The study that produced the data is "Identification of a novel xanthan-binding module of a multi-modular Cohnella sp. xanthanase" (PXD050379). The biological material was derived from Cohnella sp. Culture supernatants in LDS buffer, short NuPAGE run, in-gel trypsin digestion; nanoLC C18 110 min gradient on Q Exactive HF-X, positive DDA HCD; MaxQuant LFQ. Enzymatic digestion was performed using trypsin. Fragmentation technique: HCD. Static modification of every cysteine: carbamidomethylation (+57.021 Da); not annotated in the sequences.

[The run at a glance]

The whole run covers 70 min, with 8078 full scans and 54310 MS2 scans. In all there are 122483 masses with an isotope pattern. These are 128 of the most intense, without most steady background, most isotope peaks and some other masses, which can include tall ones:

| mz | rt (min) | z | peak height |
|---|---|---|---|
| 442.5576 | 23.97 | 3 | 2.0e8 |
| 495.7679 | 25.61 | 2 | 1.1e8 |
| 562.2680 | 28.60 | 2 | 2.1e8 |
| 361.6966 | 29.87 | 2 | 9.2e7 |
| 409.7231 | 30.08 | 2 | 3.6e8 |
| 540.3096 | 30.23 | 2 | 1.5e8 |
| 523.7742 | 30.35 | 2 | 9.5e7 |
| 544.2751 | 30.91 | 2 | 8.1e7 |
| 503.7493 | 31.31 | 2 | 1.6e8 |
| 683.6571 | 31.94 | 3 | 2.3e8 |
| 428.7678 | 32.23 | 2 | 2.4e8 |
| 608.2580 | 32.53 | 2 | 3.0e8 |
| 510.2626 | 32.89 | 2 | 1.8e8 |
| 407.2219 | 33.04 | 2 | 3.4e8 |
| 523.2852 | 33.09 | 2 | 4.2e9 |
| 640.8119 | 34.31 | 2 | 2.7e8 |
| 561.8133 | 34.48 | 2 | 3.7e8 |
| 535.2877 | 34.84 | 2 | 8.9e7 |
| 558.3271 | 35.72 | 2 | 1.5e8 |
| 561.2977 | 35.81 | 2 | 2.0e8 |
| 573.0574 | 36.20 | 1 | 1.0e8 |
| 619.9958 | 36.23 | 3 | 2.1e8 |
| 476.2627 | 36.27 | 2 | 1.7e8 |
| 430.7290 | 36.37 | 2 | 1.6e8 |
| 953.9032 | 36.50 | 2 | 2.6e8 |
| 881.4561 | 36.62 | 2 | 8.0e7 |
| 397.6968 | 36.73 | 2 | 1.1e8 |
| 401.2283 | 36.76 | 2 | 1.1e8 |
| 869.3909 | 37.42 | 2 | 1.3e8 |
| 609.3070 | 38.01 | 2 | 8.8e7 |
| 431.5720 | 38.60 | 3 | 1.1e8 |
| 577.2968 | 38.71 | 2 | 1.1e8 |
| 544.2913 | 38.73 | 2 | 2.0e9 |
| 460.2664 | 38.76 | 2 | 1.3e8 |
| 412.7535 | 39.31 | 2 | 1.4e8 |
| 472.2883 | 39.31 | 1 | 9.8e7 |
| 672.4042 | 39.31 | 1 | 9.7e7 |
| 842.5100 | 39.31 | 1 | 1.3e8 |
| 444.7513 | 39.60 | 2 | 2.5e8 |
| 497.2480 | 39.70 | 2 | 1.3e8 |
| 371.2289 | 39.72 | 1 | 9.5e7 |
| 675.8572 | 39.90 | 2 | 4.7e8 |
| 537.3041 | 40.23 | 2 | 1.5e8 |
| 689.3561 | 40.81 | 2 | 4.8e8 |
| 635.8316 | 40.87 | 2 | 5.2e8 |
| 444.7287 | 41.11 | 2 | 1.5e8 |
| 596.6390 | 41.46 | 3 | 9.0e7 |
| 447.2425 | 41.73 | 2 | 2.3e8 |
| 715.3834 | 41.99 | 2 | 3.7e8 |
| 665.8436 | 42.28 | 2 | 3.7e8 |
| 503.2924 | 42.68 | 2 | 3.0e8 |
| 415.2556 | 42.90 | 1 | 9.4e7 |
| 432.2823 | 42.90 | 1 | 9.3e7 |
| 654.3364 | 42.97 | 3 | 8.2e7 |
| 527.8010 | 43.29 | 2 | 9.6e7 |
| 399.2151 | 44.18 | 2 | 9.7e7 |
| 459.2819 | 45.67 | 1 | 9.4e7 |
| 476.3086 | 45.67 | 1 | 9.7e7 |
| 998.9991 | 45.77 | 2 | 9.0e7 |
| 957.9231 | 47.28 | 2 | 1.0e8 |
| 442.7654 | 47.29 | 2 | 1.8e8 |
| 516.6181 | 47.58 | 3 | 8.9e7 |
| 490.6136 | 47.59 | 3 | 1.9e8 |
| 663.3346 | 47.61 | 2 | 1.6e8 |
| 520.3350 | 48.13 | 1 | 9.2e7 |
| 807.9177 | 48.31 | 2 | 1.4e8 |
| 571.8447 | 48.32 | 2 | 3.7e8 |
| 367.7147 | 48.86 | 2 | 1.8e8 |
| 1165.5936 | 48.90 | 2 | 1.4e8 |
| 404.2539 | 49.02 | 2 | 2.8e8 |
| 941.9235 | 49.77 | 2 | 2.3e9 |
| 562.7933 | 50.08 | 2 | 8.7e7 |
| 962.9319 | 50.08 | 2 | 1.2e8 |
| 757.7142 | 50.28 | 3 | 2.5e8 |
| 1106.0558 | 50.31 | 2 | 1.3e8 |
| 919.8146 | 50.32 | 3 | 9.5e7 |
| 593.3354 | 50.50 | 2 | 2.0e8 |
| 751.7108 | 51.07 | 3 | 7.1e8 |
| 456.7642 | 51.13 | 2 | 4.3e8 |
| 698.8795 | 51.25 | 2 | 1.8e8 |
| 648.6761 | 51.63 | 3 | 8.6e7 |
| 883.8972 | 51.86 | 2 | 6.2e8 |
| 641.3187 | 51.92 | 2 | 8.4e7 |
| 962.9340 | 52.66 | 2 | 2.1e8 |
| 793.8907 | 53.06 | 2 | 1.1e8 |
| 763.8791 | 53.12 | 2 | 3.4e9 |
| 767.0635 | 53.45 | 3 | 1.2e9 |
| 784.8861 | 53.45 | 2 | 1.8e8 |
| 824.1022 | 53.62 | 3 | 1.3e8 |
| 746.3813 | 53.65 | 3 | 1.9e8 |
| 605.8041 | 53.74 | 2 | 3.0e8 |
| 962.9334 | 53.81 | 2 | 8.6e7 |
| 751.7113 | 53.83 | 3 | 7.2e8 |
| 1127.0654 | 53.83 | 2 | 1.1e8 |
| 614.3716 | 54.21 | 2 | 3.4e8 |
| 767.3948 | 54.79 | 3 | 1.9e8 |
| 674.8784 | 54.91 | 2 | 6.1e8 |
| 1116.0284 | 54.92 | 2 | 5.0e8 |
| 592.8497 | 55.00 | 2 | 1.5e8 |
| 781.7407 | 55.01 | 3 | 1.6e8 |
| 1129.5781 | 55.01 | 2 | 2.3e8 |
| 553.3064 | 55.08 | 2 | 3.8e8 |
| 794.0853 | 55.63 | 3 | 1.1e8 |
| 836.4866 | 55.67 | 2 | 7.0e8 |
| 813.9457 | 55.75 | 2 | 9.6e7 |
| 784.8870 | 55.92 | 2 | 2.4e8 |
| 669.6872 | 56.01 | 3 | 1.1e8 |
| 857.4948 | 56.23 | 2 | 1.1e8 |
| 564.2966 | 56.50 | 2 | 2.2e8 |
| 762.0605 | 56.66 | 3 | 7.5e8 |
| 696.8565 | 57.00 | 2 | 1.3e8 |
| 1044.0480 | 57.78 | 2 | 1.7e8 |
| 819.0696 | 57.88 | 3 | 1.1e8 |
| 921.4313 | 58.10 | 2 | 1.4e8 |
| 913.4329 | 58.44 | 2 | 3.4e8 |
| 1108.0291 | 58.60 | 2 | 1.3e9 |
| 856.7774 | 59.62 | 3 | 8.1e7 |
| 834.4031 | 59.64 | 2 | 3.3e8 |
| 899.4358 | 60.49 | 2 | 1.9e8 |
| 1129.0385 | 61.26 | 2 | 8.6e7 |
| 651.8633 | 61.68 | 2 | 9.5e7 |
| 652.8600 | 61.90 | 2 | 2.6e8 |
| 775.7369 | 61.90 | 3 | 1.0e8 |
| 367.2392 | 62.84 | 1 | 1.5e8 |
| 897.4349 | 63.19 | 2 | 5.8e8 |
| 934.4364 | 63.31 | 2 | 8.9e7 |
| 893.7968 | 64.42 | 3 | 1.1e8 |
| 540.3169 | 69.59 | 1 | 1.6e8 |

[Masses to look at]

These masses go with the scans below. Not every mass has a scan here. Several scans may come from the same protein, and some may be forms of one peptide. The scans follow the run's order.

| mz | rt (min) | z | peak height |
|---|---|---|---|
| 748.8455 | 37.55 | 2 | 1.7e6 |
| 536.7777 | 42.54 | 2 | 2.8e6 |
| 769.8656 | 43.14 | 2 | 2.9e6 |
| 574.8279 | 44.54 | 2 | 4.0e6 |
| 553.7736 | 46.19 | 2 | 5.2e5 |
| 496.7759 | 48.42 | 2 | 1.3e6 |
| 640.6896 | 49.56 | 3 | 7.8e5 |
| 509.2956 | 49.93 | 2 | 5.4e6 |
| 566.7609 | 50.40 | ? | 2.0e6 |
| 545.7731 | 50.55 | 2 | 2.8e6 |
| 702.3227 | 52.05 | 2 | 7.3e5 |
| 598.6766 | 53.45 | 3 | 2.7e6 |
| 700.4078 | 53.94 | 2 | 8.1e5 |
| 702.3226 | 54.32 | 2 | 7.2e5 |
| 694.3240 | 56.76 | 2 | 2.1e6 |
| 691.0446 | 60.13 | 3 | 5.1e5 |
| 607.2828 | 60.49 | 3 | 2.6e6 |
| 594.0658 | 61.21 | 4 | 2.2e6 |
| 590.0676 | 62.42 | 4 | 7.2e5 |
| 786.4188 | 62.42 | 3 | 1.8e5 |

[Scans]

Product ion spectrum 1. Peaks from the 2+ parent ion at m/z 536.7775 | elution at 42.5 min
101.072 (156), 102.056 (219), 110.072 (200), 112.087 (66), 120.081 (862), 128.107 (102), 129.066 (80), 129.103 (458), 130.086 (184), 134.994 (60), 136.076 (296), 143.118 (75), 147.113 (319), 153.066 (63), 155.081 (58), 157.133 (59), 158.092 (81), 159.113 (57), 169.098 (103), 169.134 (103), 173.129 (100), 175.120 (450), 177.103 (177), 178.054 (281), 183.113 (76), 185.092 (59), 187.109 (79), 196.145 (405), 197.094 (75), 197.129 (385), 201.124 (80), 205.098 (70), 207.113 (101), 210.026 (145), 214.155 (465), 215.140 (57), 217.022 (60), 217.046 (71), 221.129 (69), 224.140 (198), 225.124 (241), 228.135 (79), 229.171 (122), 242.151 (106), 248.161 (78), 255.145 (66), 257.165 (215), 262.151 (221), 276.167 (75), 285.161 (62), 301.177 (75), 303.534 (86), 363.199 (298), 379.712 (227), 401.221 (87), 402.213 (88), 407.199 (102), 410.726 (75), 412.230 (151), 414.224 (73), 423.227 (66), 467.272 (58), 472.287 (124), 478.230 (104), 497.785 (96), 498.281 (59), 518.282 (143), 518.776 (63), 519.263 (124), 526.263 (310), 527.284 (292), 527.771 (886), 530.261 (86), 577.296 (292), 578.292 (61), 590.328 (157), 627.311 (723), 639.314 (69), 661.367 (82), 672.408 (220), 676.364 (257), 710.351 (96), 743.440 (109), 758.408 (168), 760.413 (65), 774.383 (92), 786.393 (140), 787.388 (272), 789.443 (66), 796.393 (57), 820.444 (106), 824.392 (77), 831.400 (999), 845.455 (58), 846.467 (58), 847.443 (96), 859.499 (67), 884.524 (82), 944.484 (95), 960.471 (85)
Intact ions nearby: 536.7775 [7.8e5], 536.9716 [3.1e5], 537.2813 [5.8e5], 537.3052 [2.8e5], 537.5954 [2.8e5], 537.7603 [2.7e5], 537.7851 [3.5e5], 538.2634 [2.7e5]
Candidate: QLGFTYSTR
P(correct): 99%
Other possibilities: none close
Ion assignments: y7 at 831.400; precursor-H2O²⁺ at 527.771; Imm-F at 120.081; y5 at 627.311; a2 at 214.155; y1 at 175.120; y4 at 526.263; y3 at 363.199; Imm-Y at 136.076; b2-NH3 at 225.124; b2-H2O at 224.140; a1 at 101.072; b2 at 242.151; y7-H2O²⁺ at 407.199; b6 at 710.351; y8 at 944.484; y6 at 774.383; b5-NH3 at 530.261; y1-NH3 at 158.092; y2 at 276.167; Imm-R-NH3 at 112.087

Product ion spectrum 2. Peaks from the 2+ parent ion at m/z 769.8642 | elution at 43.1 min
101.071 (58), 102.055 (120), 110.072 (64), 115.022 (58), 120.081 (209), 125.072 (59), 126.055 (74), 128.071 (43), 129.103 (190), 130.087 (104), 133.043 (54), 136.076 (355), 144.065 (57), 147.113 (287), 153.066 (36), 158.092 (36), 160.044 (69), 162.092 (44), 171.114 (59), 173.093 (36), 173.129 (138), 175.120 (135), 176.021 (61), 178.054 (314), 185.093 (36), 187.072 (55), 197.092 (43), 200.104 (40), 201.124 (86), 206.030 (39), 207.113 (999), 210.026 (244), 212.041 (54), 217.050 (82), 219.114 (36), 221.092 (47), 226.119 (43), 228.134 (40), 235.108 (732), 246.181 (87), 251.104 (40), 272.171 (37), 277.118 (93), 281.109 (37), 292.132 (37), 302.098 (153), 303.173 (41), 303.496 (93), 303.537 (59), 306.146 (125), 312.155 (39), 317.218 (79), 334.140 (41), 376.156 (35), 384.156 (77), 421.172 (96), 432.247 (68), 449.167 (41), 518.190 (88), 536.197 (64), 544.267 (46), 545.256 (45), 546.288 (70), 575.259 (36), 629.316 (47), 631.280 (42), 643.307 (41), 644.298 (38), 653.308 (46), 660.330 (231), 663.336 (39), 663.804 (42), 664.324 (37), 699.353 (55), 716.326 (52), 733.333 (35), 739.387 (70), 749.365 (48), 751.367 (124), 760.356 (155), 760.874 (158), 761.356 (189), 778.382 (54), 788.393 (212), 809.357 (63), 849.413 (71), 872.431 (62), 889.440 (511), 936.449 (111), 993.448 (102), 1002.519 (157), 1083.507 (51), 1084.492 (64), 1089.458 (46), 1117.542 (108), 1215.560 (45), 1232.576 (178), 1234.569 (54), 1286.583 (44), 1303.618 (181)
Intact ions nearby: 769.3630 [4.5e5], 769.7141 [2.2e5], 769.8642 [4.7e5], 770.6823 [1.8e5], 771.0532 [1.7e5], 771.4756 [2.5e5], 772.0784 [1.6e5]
Candidate: YGYAFSAGM(ox)GAEAVK picked at isotope +1
P(correct): 90%
Other possibilities: none close
Ion assignments: Imm-Y at 136.076; y1 at 147.113; Imm-F at 120.081; y1-H2O at 129.103; y8-NH3 at 761.356; precursor-H2O²⁺ at 760.356; Imm-E at 102.055; y10 at 936.449; y1-NH3 at 130.087; y2 at 246.181; y3 at 317.218; b3 at 384.156; y9 at 849.413; y8 at 778.382; y11 at 1083.507; b2 at 221.092

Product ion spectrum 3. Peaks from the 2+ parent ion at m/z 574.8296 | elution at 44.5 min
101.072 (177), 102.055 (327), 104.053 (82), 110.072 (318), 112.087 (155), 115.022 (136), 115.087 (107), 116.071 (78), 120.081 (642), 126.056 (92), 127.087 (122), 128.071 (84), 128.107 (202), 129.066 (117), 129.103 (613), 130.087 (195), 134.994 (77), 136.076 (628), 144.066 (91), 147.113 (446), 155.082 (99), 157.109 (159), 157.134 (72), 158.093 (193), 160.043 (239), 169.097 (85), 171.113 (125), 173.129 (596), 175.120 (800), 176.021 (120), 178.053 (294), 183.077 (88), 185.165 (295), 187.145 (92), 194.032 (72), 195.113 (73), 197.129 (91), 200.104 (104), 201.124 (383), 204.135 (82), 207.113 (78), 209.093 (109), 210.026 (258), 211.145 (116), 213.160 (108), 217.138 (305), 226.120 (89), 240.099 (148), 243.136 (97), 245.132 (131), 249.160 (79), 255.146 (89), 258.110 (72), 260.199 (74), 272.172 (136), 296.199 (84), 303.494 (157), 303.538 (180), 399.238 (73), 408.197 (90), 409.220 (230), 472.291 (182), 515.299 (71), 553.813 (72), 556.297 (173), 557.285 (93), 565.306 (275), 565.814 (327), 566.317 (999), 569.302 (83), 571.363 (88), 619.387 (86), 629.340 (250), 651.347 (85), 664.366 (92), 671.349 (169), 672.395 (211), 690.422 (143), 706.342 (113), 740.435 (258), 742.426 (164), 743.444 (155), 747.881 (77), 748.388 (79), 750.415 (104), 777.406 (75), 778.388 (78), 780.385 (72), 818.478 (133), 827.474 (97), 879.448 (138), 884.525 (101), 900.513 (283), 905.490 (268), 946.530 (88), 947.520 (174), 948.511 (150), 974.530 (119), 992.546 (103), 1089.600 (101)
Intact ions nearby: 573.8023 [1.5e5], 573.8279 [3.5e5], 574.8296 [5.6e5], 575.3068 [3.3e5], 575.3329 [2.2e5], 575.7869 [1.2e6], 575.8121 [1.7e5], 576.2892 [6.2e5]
Candidate: RLEVIESFR
P(correct): 99%
Other possibilities: none close
Ion assignments: precursor-NH3²⁺ at 566.317; y1 at 175.120; Imm-F at 120.081; precursor-H2O²⁺ at 565.814; Imm-E at 102.055; b6 at 740.435; y3 at 409.220; y1-NH3 at 158.093; y1-H2O at 157.109; Imm-R-NH3 at 112.087; y7 at 879.448; b8 at 974.530; y6 at 750.415; y8 at 992.546; b7 at 827.474; y5 at 651.347; b3 at 399.238

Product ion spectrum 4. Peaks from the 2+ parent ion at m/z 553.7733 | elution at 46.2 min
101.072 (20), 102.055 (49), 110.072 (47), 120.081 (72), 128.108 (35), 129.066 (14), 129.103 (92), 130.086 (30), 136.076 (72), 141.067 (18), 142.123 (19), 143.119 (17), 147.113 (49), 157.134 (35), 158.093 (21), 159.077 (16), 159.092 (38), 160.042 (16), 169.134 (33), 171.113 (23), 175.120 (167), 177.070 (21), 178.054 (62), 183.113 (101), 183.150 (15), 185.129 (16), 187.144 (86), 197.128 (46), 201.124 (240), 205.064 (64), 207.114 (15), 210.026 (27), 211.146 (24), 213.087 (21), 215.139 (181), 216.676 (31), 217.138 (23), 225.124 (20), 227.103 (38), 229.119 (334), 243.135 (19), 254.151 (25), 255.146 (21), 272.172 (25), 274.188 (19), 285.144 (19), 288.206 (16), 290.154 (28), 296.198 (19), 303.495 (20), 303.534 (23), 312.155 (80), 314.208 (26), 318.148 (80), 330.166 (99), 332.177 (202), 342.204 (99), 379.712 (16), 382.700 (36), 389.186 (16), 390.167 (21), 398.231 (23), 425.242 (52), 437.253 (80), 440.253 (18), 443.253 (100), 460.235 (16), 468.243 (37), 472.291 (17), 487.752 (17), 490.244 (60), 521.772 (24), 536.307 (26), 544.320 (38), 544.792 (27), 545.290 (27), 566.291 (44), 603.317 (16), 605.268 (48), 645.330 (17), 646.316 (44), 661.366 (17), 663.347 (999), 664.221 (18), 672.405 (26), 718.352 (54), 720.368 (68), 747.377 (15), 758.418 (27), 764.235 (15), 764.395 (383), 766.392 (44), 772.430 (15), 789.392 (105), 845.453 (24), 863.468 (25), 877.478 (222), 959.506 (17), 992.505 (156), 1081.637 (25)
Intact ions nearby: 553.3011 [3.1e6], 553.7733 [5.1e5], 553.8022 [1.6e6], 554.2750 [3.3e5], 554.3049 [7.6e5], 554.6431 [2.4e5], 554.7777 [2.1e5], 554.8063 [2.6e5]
Candidate: M(ox)GLALDMSPR
P(correct): 90%
Other possibilities: none close
Ion assignments: y1 at 175.120; y7 at 789.392; b3 at 318.148; b2 at 205.064; y4 at 490.244; y6 at 718.352; y5 at 605.268; a3 at 290.154; b3-CH4SO at 254.151; y2 at 272.172; precursor-CH4SO²⁺ at 521.772; y1-NH3 at 158.093; y2-NH3 at 255.146; a2 at 177.070; b2-CH4SO at 141.067; y9 at 959.506; b4 at 389.186

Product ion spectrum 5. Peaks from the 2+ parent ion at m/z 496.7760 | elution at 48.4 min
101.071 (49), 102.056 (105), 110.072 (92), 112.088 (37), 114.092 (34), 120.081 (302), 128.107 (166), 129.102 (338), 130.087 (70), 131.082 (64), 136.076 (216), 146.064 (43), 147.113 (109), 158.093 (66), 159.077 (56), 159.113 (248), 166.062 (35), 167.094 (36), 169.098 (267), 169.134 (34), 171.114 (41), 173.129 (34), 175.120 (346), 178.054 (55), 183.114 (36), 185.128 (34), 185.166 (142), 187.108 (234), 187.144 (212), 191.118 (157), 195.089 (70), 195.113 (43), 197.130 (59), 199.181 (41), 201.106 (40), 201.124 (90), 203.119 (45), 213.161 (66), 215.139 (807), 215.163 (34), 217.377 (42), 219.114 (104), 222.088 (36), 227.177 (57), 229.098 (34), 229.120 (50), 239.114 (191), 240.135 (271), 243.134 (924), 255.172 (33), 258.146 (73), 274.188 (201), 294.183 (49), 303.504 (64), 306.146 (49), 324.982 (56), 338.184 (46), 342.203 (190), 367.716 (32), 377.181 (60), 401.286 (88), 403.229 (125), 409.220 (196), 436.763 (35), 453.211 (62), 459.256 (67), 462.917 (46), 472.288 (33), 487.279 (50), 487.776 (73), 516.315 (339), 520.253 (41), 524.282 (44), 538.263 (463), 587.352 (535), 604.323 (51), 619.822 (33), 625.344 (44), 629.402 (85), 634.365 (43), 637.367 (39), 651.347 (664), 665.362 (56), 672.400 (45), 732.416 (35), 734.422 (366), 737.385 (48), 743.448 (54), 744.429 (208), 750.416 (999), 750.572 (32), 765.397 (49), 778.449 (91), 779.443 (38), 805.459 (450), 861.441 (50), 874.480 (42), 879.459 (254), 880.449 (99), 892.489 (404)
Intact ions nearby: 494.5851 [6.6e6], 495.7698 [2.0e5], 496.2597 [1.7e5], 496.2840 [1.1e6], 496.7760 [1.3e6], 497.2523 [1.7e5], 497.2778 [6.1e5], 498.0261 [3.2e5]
Compared with scan 3, this peptide measures about 156.11 Da lighter. Recurring here: scan 3's y1, y3, y5, y6 and y7. Shifted by that mass: scan 3's b3 to 243.134 (b2 here).
Candidate: LEVIESFR
P(correct): 99%
Other possibilities: none close
Ion assignments: y6 at 750.416; b2 at 243.134; a2 at 215.139; y5 at 651.347; y4 at 538.263; y1 at 175.120; Imm-F at 120.081; y7 at 879.459; y3 at 409.220; b3 at 342.203; Imm-E at 102.056; y1-NH3 at 158.093; y7-H2O at 861.441; y4-H2O at 520.253; Imm-R-NH3 at 112.088

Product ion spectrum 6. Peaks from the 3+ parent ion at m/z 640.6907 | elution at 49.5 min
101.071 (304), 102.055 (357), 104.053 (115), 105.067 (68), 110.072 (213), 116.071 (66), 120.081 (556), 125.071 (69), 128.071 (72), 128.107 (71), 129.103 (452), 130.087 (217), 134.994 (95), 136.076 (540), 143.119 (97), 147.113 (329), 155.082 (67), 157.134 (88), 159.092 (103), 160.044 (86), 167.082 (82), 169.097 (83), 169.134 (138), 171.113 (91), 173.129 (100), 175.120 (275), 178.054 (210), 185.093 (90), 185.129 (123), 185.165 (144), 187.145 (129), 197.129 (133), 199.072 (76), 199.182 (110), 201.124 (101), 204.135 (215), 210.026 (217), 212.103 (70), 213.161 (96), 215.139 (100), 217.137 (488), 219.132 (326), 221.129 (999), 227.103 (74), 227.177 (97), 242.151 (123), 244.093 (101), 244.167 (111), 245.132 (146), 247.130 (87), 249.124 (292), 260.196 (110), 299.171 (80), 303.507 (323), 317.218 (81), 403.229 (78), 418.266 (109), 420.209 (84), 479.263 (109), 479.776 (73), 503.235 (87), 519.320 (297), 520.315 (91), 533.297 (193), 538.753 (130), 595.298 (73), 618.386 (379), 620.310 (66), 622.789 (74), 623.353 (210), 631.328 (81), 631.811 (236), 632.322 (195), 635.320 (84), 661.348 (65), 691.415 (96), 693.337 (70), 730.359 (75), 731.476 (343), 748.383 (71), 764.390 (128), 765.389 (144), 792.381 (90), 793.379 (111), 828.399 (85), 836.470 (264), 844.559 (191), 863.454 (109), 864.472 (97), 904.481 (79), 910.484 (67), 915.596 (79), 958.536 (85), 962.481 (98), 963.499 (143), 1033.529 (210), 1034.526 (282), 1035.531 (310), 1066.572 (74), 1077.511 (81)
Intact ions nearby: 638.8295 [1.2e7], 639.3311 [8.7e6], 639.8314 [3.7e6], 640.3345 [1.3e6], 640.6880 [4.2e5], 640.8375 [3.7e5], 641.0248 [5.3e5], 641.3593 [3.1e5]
Candidate: unidentified

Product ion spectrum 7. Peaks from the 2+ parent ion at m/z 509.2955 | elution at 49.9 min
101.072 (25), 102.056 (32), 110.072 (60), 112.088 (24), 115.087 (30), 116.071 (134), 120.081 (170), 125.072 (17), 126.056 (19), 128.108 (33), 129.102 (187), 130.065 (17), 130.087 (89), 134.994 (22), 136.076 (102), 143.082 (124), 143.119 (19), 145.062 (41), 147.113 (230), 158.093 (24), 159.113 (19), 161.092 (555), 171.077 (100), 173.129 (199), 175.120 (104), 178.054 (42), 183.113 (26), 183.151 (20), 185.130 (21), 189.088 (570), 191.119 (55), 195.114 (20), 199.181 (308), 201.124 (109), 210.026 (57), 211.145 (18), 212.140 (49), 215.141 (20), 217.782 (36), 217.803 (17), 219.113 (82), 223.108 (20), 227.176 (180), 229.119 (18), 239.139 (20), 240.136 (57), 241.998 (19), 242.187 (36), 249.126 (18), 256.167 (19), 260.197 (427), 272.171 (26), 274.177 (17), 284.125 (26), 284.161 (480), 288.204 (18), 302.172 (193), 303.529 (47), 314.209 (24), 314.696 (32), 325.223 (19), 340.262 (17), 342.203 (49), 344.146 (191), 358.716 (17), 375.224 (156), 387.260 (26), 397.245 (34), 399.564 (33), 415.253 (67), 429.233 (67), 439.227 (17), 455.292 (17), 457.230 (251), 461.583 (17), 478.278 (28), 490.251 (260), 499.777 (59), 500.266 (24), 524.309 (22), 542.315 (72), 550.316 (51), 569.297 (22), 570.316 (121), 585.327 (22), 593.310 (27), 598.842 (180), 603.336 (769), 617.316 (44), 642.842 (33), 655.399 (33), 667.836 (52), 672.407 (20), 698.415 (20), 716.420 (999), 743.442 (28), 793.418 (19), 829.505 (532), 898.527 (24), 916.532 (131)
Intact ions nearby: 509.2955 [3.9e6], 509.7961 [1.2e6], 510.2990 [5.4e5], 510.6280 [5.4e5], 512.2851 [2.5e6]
Candidate: TSIILDDIK
P(correct): 99%
Other possibilities: none close
Ion assignments: y6 at 716.420; y5 at 603.336; b2 at 189.088; a2 at 161.092; y7 at 829.505; b3-H2O at 284.161; y2 at 260.197; II-CO internal at 199.181; y4 at 490.251; ILDD internal at 457.230; y1 at 147.113; SI-CO internal at 173.129; b3 at 302.172; LDD internal at 344.146; y1-H2O at 129.102; II internal at 227.176; y3 at 375.224; y8 at 916.532; SI internal at 201.124; b2-H2O at 171.077; y1-NH3 at 130.087; b4 at 415.253; ILD internal at 342.203; y2-H2O at 242.187; b4-H2O at 397.245; SI-H2O internal at 183.113; a4 at 387.260; SII internal at 314.209; y8-H2O at 898.527; y5-H2O at 585.327; y6-H2O at 698.415; LD internal at 229.119; a3 at 274.177; IIL internal at 340.262; y6²⁺ at 358.716

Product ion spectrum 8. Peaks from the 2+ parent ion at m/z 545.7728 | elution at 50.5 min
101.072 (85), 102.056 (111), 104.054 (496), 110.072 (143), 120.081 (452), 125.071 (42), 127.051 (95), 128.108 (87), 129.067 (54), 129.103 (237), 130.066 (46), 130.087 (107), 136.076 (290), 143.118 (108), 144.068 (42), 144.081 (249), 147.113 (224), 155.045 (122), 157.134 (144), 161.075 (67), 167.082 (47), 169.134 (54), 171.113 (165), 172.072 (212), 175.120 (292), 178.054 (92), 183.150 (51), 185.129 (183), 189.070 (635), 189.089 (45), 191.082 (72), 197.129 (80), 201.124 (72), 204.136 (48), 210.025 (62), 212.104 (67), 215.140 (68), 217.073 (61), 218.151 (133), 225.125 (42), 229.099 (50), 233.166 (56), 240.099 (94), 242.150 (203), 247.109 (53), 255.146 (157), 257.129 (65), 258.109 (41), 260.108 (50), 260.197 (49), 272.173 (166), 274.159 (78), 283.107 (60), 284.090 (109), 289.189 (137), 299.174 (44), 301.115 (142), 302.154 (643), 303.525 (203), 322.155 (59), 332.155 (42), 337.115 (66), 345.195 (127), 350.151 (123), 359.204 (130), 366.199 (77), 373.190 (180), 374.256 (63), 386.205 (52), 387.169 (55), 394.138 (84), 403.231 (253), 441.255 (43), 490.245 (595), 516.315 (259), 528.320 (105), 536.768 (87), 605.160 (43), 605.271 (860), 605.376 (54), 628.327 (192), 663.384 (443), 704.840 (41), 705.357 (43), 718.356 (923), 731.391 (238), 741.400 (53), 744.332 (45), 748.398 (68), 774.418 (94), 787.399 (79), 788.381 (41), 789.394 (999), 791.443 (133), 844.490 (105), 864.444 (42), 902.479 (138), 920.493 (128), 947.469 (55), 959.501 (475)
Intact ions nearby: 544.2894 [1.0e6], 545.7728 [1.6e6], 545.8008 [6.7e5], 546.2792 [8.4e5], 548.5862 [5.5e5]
Compared with scan 4, the neutral mass is about 16.00 Da lighter. Recurring here: that scan's y1, y2, y4, y5, y6, y7 and y9. Moved by the same mass: scan 4's b2 to 189.070, b3 to 302.154, b4 to 373.190.
Candidate: MGLALDMSPR
P(correct): 99%
Other possibilities: none close
Ion assignments: y7 at 789.394; y6 at 718.356; y5 at 605.271; b3 at 302.154; b2 at 189.070; y4 at 490.245; Imm-M at 104.054; y9 at 959.501; y1 at 175.120; GLA internal at 242.150; LA internal at 185.129; b4 at 373.190; y2 at 272.173; GL internal at 171.113; y2-NH3 at 255.146; LA-CO internal at 157.134; y8 at 902.479; y3 at 359.204; a4 at 345.195; GL-CO internal at 143.118; precursor-H2O²⁺ at 536.768; a3 at 274.159; a2 at 161.075

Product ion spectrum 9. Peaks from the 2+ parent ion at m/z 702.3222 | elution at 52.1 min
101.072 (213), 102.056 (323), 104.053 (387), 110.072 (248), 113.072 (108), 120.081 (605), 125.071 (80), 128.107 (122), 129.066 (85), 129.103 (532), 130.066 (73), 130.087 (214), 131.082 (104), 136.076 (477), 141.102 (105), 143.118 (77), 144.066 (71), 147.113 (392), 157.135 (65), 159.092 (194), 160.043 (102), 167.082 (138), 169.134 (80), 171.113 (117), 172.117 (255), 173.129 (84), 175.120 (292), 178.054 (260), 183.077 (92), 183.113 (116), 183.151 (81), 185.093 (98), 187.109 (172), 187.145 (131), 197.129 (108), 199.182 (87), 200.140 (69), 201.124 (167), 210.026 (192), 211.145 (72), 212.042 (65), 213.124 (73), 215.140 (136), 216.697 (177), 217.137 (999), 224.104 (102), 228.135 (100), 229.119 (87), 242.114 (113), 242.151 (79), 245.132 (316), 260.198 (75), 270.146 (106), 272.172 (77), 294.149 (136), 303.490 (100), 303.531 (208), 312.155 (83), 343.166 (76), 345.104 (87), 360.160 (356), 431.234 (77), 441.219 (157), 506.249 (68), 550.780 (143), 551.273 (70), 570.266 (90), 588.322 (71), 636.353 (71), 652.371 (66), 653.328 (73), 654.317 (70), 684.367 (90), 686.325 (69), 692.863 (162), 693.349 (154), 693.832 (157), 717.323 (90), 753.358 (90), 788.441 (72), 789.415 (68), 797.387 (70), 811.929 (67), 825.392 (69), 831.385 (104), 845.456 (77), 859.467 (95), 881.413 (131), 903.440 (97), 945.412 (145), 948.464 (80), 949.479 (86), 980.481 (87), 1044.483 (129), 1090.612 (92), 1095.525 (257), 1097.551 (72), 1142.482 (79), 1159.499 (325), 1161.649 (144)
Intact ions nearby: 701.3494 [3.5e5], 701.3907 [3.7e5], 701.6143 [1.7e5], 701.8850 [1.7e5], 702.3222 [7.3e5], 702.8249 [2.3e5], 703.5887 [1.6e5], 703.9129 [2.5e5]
Candidate: MLDVNNFEFM(ox)K
P(correct): 99%
Other possibilities: none close
Ion assignments: a2 at 217.137; Imm-F at 120.081; y1-H2O at 129.103; y1 at 147.113; Imm-M at 104.053; b3 at 360.160; y9 at 1159.499; Imm-E at 102.056; b2 at 245.132; y1-NH3 at 130.087; y3 at 441.219; y7 at 945.412; y2 at 294.149; y7-CH4SO at 881.413; y8 at 1044.483; y6 at 831.385; y4 at 570.266; y5 at 717.323; y8-CH4SO at 980.481; y9-NH3 at 1142.482; y5-CH4SO at 653.328

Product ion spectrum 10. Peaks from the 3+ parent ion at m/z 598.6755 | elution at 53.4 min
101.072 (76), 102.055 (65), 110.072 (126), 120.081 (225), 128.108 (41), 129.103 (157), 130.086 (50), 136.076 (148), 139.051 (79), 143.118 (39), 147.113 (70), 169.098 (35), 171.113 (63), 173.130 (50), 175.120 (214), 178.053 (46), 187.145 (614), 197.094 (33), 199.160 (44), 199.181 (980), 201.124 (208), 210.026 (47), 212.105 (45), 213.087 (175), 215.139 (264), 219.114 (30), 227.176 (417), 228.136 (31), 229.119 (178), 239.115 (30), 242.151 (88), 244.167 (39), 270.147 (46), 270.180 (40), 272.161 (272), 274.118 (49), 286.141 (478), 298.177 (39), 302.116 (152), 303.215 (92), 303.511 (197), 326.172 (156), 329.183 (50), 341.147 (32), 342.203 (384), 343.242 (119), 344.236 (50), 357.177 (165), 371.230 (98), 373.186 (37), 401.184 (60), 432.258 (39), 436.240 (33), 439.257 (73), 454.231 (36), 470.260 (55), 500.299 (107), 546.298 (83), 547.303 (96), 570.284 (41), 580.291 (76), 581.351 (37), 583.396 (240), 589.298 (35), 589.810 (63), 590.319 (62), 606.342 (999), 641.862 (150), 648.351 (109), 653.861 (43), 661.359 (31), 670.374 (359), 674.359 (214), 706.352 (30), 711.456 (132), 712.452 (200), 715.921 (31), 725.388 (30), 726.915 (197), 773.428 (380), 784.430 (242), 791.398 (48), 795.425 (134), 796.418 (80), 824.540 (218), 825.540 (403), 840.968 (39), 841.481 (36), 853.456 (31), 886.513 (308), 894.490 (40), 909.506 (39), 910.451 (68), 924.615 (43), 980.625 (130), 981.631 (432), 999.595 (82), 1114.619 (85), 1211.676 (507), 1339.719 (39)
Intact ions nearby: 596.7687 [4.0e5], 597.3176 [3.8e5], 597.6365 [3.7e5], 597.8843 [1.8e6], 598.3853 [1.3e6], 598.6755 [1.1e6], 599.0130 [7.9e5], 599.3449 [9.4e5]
Candidate: LLDLGAPDIIVQNEKR
P(correct): 99%
Other possibilities: none close
Ion assignments: y10²⁺ at 606.342; a2 at 199.181; y10 at 1211.676; DLG internal at 286.141; b2 at 227.176; b3 at 342.203; y6 at 773.428; y12²⁺ at 670.374; y7 at 886.513; y14²⁺ at 784.430; y5 at 674.359; y1 at 175.120; LD-CO internal at 201.124; y13²⁺ at 726.915; LD internal at 229.119; PD internal at 213.087; DLGA internal at 357.177; PDI internal at 326.172; y11²⁺ at 641.862; b8 at 795.425; y8²⁺ at 500.299; y2 at 303.215; LGA internal at 242.151; y9 at 1114.619; y4 at 546.298; y8 at 999.595; Imm-Q at 101.072; PDII internal at 439.257; Imm-E at 102.055; LG internal at 171.113; LG-CO internal at 143.118; y3 at 432.258; y15²⁺ at 840.968; AP internal at 169.098; GAPD internal at 341.147; VQ internal at 228.136

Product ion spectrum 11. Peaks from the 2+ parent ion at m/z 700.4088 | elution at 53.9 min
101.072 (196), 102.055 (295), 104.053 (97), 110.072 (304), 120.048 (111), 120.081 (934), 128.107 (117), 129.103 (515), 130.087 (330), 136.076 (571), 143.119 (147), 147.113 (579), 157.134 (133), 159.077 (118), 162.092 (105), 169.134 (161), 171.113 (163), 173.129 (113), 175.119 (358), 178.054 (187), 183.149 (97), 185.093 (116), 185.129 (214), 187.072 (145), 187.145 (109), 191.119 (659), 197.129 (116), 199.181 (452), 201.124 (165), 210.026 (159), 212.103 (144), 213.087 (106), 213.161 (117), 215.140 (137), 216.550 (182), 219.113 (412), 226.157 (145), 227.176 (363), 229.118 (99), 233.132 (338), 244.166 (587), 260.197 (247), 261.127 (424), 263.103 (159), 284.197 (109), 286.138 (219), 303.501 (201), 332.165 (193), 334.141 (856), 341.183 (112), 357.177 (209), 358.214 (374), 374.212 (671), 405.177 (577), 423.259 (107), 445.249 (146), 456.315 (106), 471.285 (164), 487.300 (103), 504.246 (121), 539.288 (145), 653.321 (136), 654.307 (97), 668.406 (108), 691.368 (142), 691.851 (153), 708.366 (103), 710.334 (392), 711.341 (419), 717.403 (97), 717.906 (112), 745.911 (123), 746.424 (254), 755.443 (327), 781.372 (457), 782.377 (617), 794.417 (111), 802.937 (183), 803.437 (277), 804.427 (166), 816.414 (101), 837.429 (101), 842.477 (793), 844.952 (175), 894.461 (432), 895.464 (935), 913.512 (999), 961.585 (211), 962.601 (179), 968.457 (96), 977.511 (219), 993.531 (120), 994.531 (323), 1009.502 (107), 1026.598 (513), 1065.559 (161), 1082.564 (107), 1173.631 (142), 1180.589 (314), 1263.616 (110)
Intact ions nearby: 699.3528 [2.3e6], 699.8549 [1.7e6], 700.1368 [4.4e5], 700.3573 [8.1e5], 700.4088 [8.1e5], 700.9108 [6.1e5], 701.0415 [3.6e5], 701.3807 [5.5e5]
Candidate: LLM(ox)LASGNILNPK
P(correct): 99%
Other possibilities: none close
Ion assignments: y9 at 913.512; y8 at 842.477; b3 at 374.212; y2 at 244.166; y1 at 147.113; y1-H2O at 129.103; y10 at 1026.598; a2 at 199.181; y3 at 358.214; b2 at 227.176; y1-NH3 at 130.087; y7 at 755.443; M(ox)LA internal at 332.165; LM(ox)LA internal at 445.249; y2-H2O at 226.157; y11 at 1173.631; y3-NH3 at 341.183; precursor-CH4SO²⁺ at 668.406; b4 at 487.300; Imm-M at 104.053

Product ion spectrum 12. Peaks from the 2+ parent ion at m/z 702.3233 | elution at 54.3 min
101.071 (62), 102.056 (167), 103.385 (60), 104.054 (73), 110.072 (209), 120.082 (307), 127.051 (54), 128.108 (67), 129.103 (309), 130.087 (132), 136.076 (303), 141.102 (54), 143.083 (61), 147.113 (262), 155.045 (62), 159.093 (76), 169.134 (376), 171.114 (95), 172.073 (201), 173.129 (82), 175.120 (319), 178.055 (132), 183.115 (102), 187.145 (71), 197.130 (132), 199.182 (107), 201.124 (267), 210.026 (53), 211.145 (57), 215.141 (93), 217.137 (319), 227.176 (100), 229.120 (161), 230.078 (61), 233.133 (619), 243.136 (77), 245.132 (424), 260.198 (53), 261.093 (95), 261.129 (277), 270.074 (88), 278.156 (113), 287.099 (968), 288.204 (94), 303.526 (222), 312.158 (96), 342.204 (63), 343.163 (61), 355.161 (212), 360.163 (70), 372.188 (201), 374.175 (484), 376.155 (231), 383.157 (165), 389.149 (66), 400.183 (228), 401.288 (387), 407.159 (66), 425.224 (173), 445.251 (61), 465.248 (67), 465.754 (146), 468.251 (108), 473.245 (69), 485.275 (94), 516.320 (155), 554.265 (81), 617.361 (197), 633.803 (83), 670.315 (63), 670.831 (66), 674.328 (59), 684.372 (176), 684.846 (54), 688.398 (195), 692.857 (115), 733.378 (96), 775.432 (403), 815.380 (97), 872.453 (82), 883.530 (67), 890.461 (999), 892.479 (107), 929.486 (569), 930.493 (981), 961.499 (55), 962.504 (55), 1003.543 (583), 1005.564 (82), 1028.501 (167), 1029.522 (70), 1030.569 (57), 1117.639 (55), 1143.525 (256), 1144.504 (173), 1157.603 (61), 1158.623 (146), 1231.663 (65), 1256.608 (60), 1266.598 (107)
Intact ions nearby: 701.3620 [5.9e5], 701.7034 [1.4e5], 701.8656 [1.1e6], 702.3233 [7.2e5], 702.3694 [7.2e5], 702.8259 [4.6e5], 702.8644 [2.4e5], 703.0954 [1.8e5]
Candidate: M(ox)LDVNNFEFMK
P(correct): 99%
Other possibilities: none close
Ion assignments: a2 at 233.133; y1-H2O at 129.103; Imm-F at 120.082; b2 at 261.129; y1 at 147.113; y9 at 1143.525; b3 at 376.155; y3 at 425.224; y8 at 1028.501; Imm-E at 102.056; y1-NH3 at 130.087; b2-CH4SO at 197.130; y2 at 278.156; y6 at 815.380; b3-CH4SO at 312.158; y4 at 554.265; Imm-M at 104.054; y10 at 1256.608

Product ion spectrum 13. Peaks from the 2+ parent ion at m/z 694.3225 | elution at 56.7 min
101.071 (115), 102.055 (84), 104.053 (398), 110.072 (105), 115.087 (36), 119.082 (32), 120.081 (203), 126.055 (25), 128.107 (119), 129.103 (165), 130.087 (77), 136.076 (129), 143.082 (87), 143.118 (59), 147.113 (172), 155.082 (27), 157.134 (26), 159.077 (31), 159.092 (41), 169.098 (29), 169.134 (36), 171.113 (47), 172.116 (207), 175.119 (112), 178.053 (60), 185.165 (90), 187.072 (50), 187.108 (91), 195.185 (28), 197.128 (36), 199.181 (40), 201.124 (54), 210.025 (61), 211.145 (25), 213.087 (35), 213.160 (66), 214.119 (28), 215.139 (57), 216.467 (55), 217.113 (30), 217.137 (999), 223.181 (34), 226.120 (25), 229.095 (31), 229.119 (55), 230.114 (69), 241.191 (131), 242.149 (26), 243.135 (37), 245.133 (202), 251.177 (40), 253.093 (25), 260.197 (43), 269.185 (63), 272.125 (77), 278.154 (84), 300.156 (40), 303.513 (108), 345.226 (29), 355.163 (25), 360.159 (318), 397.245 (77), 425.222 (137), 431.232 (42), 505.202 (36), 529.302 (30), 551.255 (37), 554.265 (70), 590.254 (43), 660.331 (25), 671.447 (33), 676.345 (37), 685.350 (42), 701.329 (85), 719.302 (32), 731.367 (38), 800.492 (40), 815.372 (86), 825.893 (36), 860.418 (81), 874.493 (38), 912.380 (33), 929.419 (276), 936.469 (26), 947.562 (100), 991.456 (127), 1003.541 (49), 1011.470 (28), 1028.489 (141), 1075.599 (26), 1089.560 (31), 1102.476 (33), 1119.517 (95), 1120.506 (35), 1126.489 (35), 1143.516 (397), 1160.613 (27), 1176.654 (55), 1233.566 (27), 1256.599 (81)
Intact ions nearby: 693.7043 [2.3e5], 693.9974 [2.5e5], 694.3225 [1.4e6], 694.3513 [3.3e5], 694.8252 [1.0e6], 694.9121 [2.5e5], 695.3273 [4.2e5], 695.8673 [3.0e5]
Against scan 9, this peptide measures about 16.00 Da lighter. Shared peaks include that scan's b2, b3 and y1. Shifted by that mass: scan 9's y2 to 278.154, y3 to 425.222, y4 to 554.265, y5 to 701.329, y6 to 815.372.
Candidate: MLDVNNFEFMK
P(correct): 99%
Other possibilities: none close
Ion assignments: a2 at 217.137; Imm-M at 104.053; y9 at 1143.516; b3 at 360.159; y7 at 929.419; Imm-F at 120.081; b2 at 245.133; y1 at 147.113; y1-H2O at 129.103; y8 at 1028.489; y3 at 425.222; y6 at 815.372; y5 at 701.329; Imm-E at 102.055; y2 at 278.154; y10 at 1256.599; y1-NH3 at 130.087; y4 at 554.265; LD internal at 229.119; LD-CO internal at 201.124; NNFE internal at 505.202; y9-NH3 at 1126.489; NN internal at 229.095; y8-NH3 at 1011.470; VN internal at 214.119

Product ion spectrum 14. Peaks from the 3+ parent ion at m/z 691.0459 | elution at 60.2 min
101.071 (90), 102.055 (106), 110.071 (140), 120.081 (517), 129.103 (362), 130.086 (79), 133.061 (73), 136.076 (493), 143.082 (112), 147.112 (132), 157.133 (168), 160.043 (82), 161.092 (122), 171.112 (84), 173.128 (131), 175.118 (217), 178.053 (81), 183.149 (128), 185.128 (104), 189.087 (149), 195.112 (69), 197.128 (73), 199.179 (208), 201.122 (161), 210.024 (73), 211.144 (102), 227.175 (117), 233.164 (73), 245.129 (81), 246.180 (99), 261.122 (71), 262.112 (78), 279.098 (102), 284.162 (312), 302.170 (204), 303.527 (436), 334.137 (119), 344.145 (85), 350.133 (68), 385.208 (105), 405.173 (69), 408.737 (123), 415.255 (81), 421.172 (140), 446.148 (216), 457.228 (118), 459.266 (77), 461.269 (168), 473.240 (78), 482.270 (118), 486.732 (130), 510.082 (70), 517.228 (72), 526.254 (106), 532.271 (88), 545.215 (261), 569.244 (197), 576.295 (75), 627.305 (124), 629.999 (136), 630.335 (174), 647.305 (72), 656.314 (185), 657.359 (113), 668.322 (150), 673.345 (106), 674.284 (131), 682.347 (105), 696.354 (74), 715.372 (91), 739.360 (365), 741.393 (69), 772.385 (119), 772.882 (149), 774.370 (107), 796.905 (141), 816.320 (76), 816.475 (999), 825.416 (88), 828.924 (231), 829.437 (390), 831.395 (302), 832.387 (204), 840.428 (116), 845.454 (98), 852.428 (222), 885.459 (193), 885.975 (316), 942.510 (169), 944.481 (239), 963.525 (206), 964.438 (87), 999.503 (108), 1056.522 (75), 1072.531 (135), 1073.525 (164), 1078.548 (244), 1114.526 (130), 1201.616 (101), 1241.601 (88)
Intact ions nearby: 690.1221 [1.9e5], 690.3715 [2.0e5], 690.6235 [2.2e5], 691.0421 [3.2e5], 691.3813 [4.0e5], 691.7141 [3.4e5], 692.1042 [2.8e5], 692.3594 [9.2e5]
Relative to scan 1, the neutral mass is about 998.58 Da heavier. Shared peaks include scan 1's y1, y4, y5, y6, y7 and y8.
Candidate: TSIILDDIKQLGFTYSTR
P(correct): 99%
Other possibilities: none close
Ion assignments: Imm-F at 120.081; Imm-Y at 136.076; b3-H2O at 284.162; y7 at 831.395; y8 at 944.481; y14²⁺ at 828.924; y1 at 175.118; b3 at 302.170; y15²⁺ at 885.459; y9 13C at 1073.525; y13²⁺ 13C at 772.882; b2 at 189.087; y9 at 1072.531; y5 at 627.305; a2 at 161.092; y13²⁺ at 772.385; ILDD internal at 457.228; y11²⁺ at 657.359; y6 at 774.370; y4 at 526.254; Imm-Q at 101.071; LDD internal at 344.145; b4 at 415.255

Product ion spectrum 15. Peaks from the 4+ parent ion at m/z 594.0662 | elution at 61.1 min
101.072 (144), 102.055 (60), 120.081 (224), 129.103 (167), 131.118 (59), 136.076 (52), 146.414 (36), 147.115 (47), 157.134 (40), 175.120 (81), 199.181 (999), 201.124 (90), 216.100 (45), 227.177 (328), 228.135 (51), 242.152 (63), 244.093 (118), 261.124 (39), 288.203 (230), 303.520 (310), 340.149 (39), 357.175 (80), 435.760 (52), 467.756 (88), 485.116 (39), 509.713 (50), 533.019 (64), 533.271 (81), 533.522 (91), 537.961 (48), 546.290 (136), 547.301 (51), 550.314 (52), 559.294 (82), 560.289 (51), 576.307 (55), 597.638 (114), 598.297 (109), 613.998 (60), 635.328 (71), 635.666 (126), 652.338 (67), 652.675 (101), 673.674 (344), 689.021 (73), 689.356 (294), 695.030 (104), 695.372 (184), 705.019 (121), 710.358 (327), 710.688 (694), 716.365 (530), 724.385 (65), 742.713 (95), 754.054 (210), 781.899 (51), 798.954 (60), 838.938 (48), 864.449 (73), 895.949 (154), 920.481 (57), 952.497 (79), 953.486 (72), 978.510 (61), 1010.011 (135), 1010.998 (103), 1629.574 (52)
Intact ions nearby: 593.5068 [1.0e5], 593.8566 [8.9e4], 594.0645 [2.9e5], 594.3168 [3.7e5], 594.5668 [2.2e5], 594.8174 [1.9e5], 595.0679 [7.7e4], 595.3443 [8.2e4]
Candidate: LLQDIDLDRELDM(ox)LKEELR
P(correct): 99%
Other possibilities: none close
Ion assignments: a2 at 199.181; y17³⁺ at 716.365; y16³⁺ at 673.674; b2 at 227.177; y2 at 288.203; y18³⁺ at 754.054; y14²⁺ at 895.949; Imm-Q at 101.072; y4 at 546.290; y16²⁺ at 1010.011; y15³⁺ 13C at 635.666; QD internal at 244.093; y14³⁺ at 597.638; y7²⁺ at 467.756; y13³⁺ at 559.294; y1 at 175.120; LQD internal at 357.175; y15²⁺ at 952.497; y15³⁺ at 635.328; y11²⁺ at 724.385; LQ internal at 242.152; Imm-E at 102.055; y7-CH4SO²⁺ at 435.760; y12²⁺ at 781.899; QD-CO internal at 216.100

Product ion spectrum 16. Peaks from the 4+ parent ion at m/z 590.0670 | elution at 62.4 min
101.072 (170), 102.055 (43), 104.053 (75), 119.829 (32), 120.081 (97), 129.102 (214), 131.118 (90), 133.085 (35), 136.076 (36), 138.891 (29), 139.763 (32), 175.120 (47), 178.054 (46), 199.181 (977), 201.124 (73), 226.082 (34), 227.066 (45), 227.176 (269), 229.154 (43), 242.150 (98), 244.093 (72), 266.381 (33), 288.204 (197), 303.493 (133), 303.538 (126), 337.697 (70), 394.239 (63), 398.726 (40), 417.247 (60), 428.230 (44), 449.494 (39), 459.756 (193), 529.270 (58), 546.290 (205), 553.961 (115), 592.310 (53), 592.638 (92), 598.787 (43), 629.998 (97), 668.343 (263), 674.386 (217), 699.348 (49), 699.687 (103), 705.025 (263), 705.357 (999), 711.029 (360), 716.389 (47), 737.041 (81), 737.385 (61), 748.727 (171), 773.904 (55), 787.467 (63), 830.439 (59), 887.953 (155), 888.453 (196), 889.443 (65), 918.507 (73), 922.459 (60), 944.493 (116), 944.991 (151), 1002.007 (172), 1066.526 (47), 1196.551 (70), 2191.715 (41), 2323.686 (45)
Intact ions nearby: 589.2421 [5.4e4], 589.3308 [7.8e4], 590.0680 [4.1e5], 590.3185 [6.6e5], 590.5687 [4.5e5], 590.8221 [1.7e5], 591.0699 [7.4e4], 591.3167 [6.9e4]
Relative to scan 15, this peptide measures about 16.00 Da lighter. Recurring here: scan 15's b2, y1, y2 and y4. Moved by the same mass, divided by the ion's charge: scan 15's y7²⁺ to 459.756, y11²⁺ to 716.389, y12²⁺ to 773.904, y13³⁺ to 553.961, y14²⁺ to 887.953.
Candidate: LLQDIDLDRELDMLKEELR
P(correct): 99%
Other possibilities: none close
Ion assignments: a2 at 199.181; y17³⁺ at 711.029; b2 at 227.176; y16³⁺ at 668.343; y5 at 674.386; y4 at 546.290; y2 at 288.204; y14²⁺ 13C at 888.453; y7²⁺ at 459.756; y16²⁺ at 1002.007; y18³⁺ at 748.727; Imm-Q at 101.072; y14²⁺ at 887.953; y15²⁺ 13C at 944.991; y15²⁺ at 944.493; y13³⁺ at 553.961; LQ internal at 242.150; y15³⁺ at 629.998; Imm-M at 104.053; y7 at 918.507; QD internal at 244.093; y5²⁺ at 337.697; y6 at 787.467; y6²⁺ at 394.239; y3 at 417.247; y13²⁺ at 830.439; y4-NH3 at 529.270; y12²⁺ at 773.904; y14³⁺ at 592.310; y1 at 175.120; y11²⁺ at 716.389; Imm-E at 102.055

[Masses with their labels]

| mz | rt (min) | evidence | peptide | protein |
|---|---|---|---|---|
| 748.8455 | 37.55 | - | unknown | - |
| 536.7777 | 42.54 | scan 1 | QLGFTYSTR | rpoC |
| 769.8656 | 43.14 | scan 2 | YGYAFSAGM(ox)GAEAVK picked at isotope +1 | rpoC |
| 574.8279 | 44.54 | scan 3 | RLEVIESFR | rpoC |
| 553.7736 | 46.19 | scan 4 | M(ox)GLALDMSPR | rpoC |
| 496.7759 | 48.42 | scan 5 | LEVIESFR | rpoC |
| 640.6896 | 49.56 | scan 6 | unknown | - |
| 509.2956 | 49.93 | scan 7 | TSIILDDIK | rpoC |
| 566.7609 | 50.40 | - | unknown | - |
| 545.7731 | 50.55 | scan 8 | MGLALDMSPR | rpoC |
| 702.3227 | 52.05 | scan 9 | MLDVNNFEFM(ox)K | rpoC |
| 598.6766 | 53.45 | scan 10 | LLDLGAPDIIVQNEKR | rpoC |
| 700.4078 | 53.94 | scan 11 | LLM(ox)LASGNILNPK | rpoC |
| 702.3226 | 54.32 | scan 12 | M(ox)LDVNNFEFMK | rpoC |
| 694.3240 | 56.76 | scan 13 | MLDVNNFEFMK | rpoC |
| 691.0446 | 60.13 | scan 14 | TSIILDDIKQLGFTYSTR | rpoC |
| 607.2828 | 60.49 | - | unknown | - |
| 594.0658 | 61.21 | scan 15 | LLQDIDLDRELDM(ox)LKEELR | rpoC |
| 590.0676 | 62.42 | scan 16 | LLQDIDLDRELDMLKEELR | rpoC |
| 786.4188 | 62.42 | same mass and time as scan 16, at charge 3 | LLQDIDLDRELDMLKEELR | rpoC |

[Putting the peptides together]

- Scans 1, 2, 3, 4, 5, 7, 8, 9, 10, 11, 12, 13, 14, 15 and 16: 11 peptides of DNA-directed RNA polymerase subunit beta' (rpoC, A0ABT6T964, Cohnella hashimotonis). These scans cover residues 1-11, 114-123, 162-176, 178-196, 209-217, 271-286, 471-483 and 637-654 of its 1205 residues.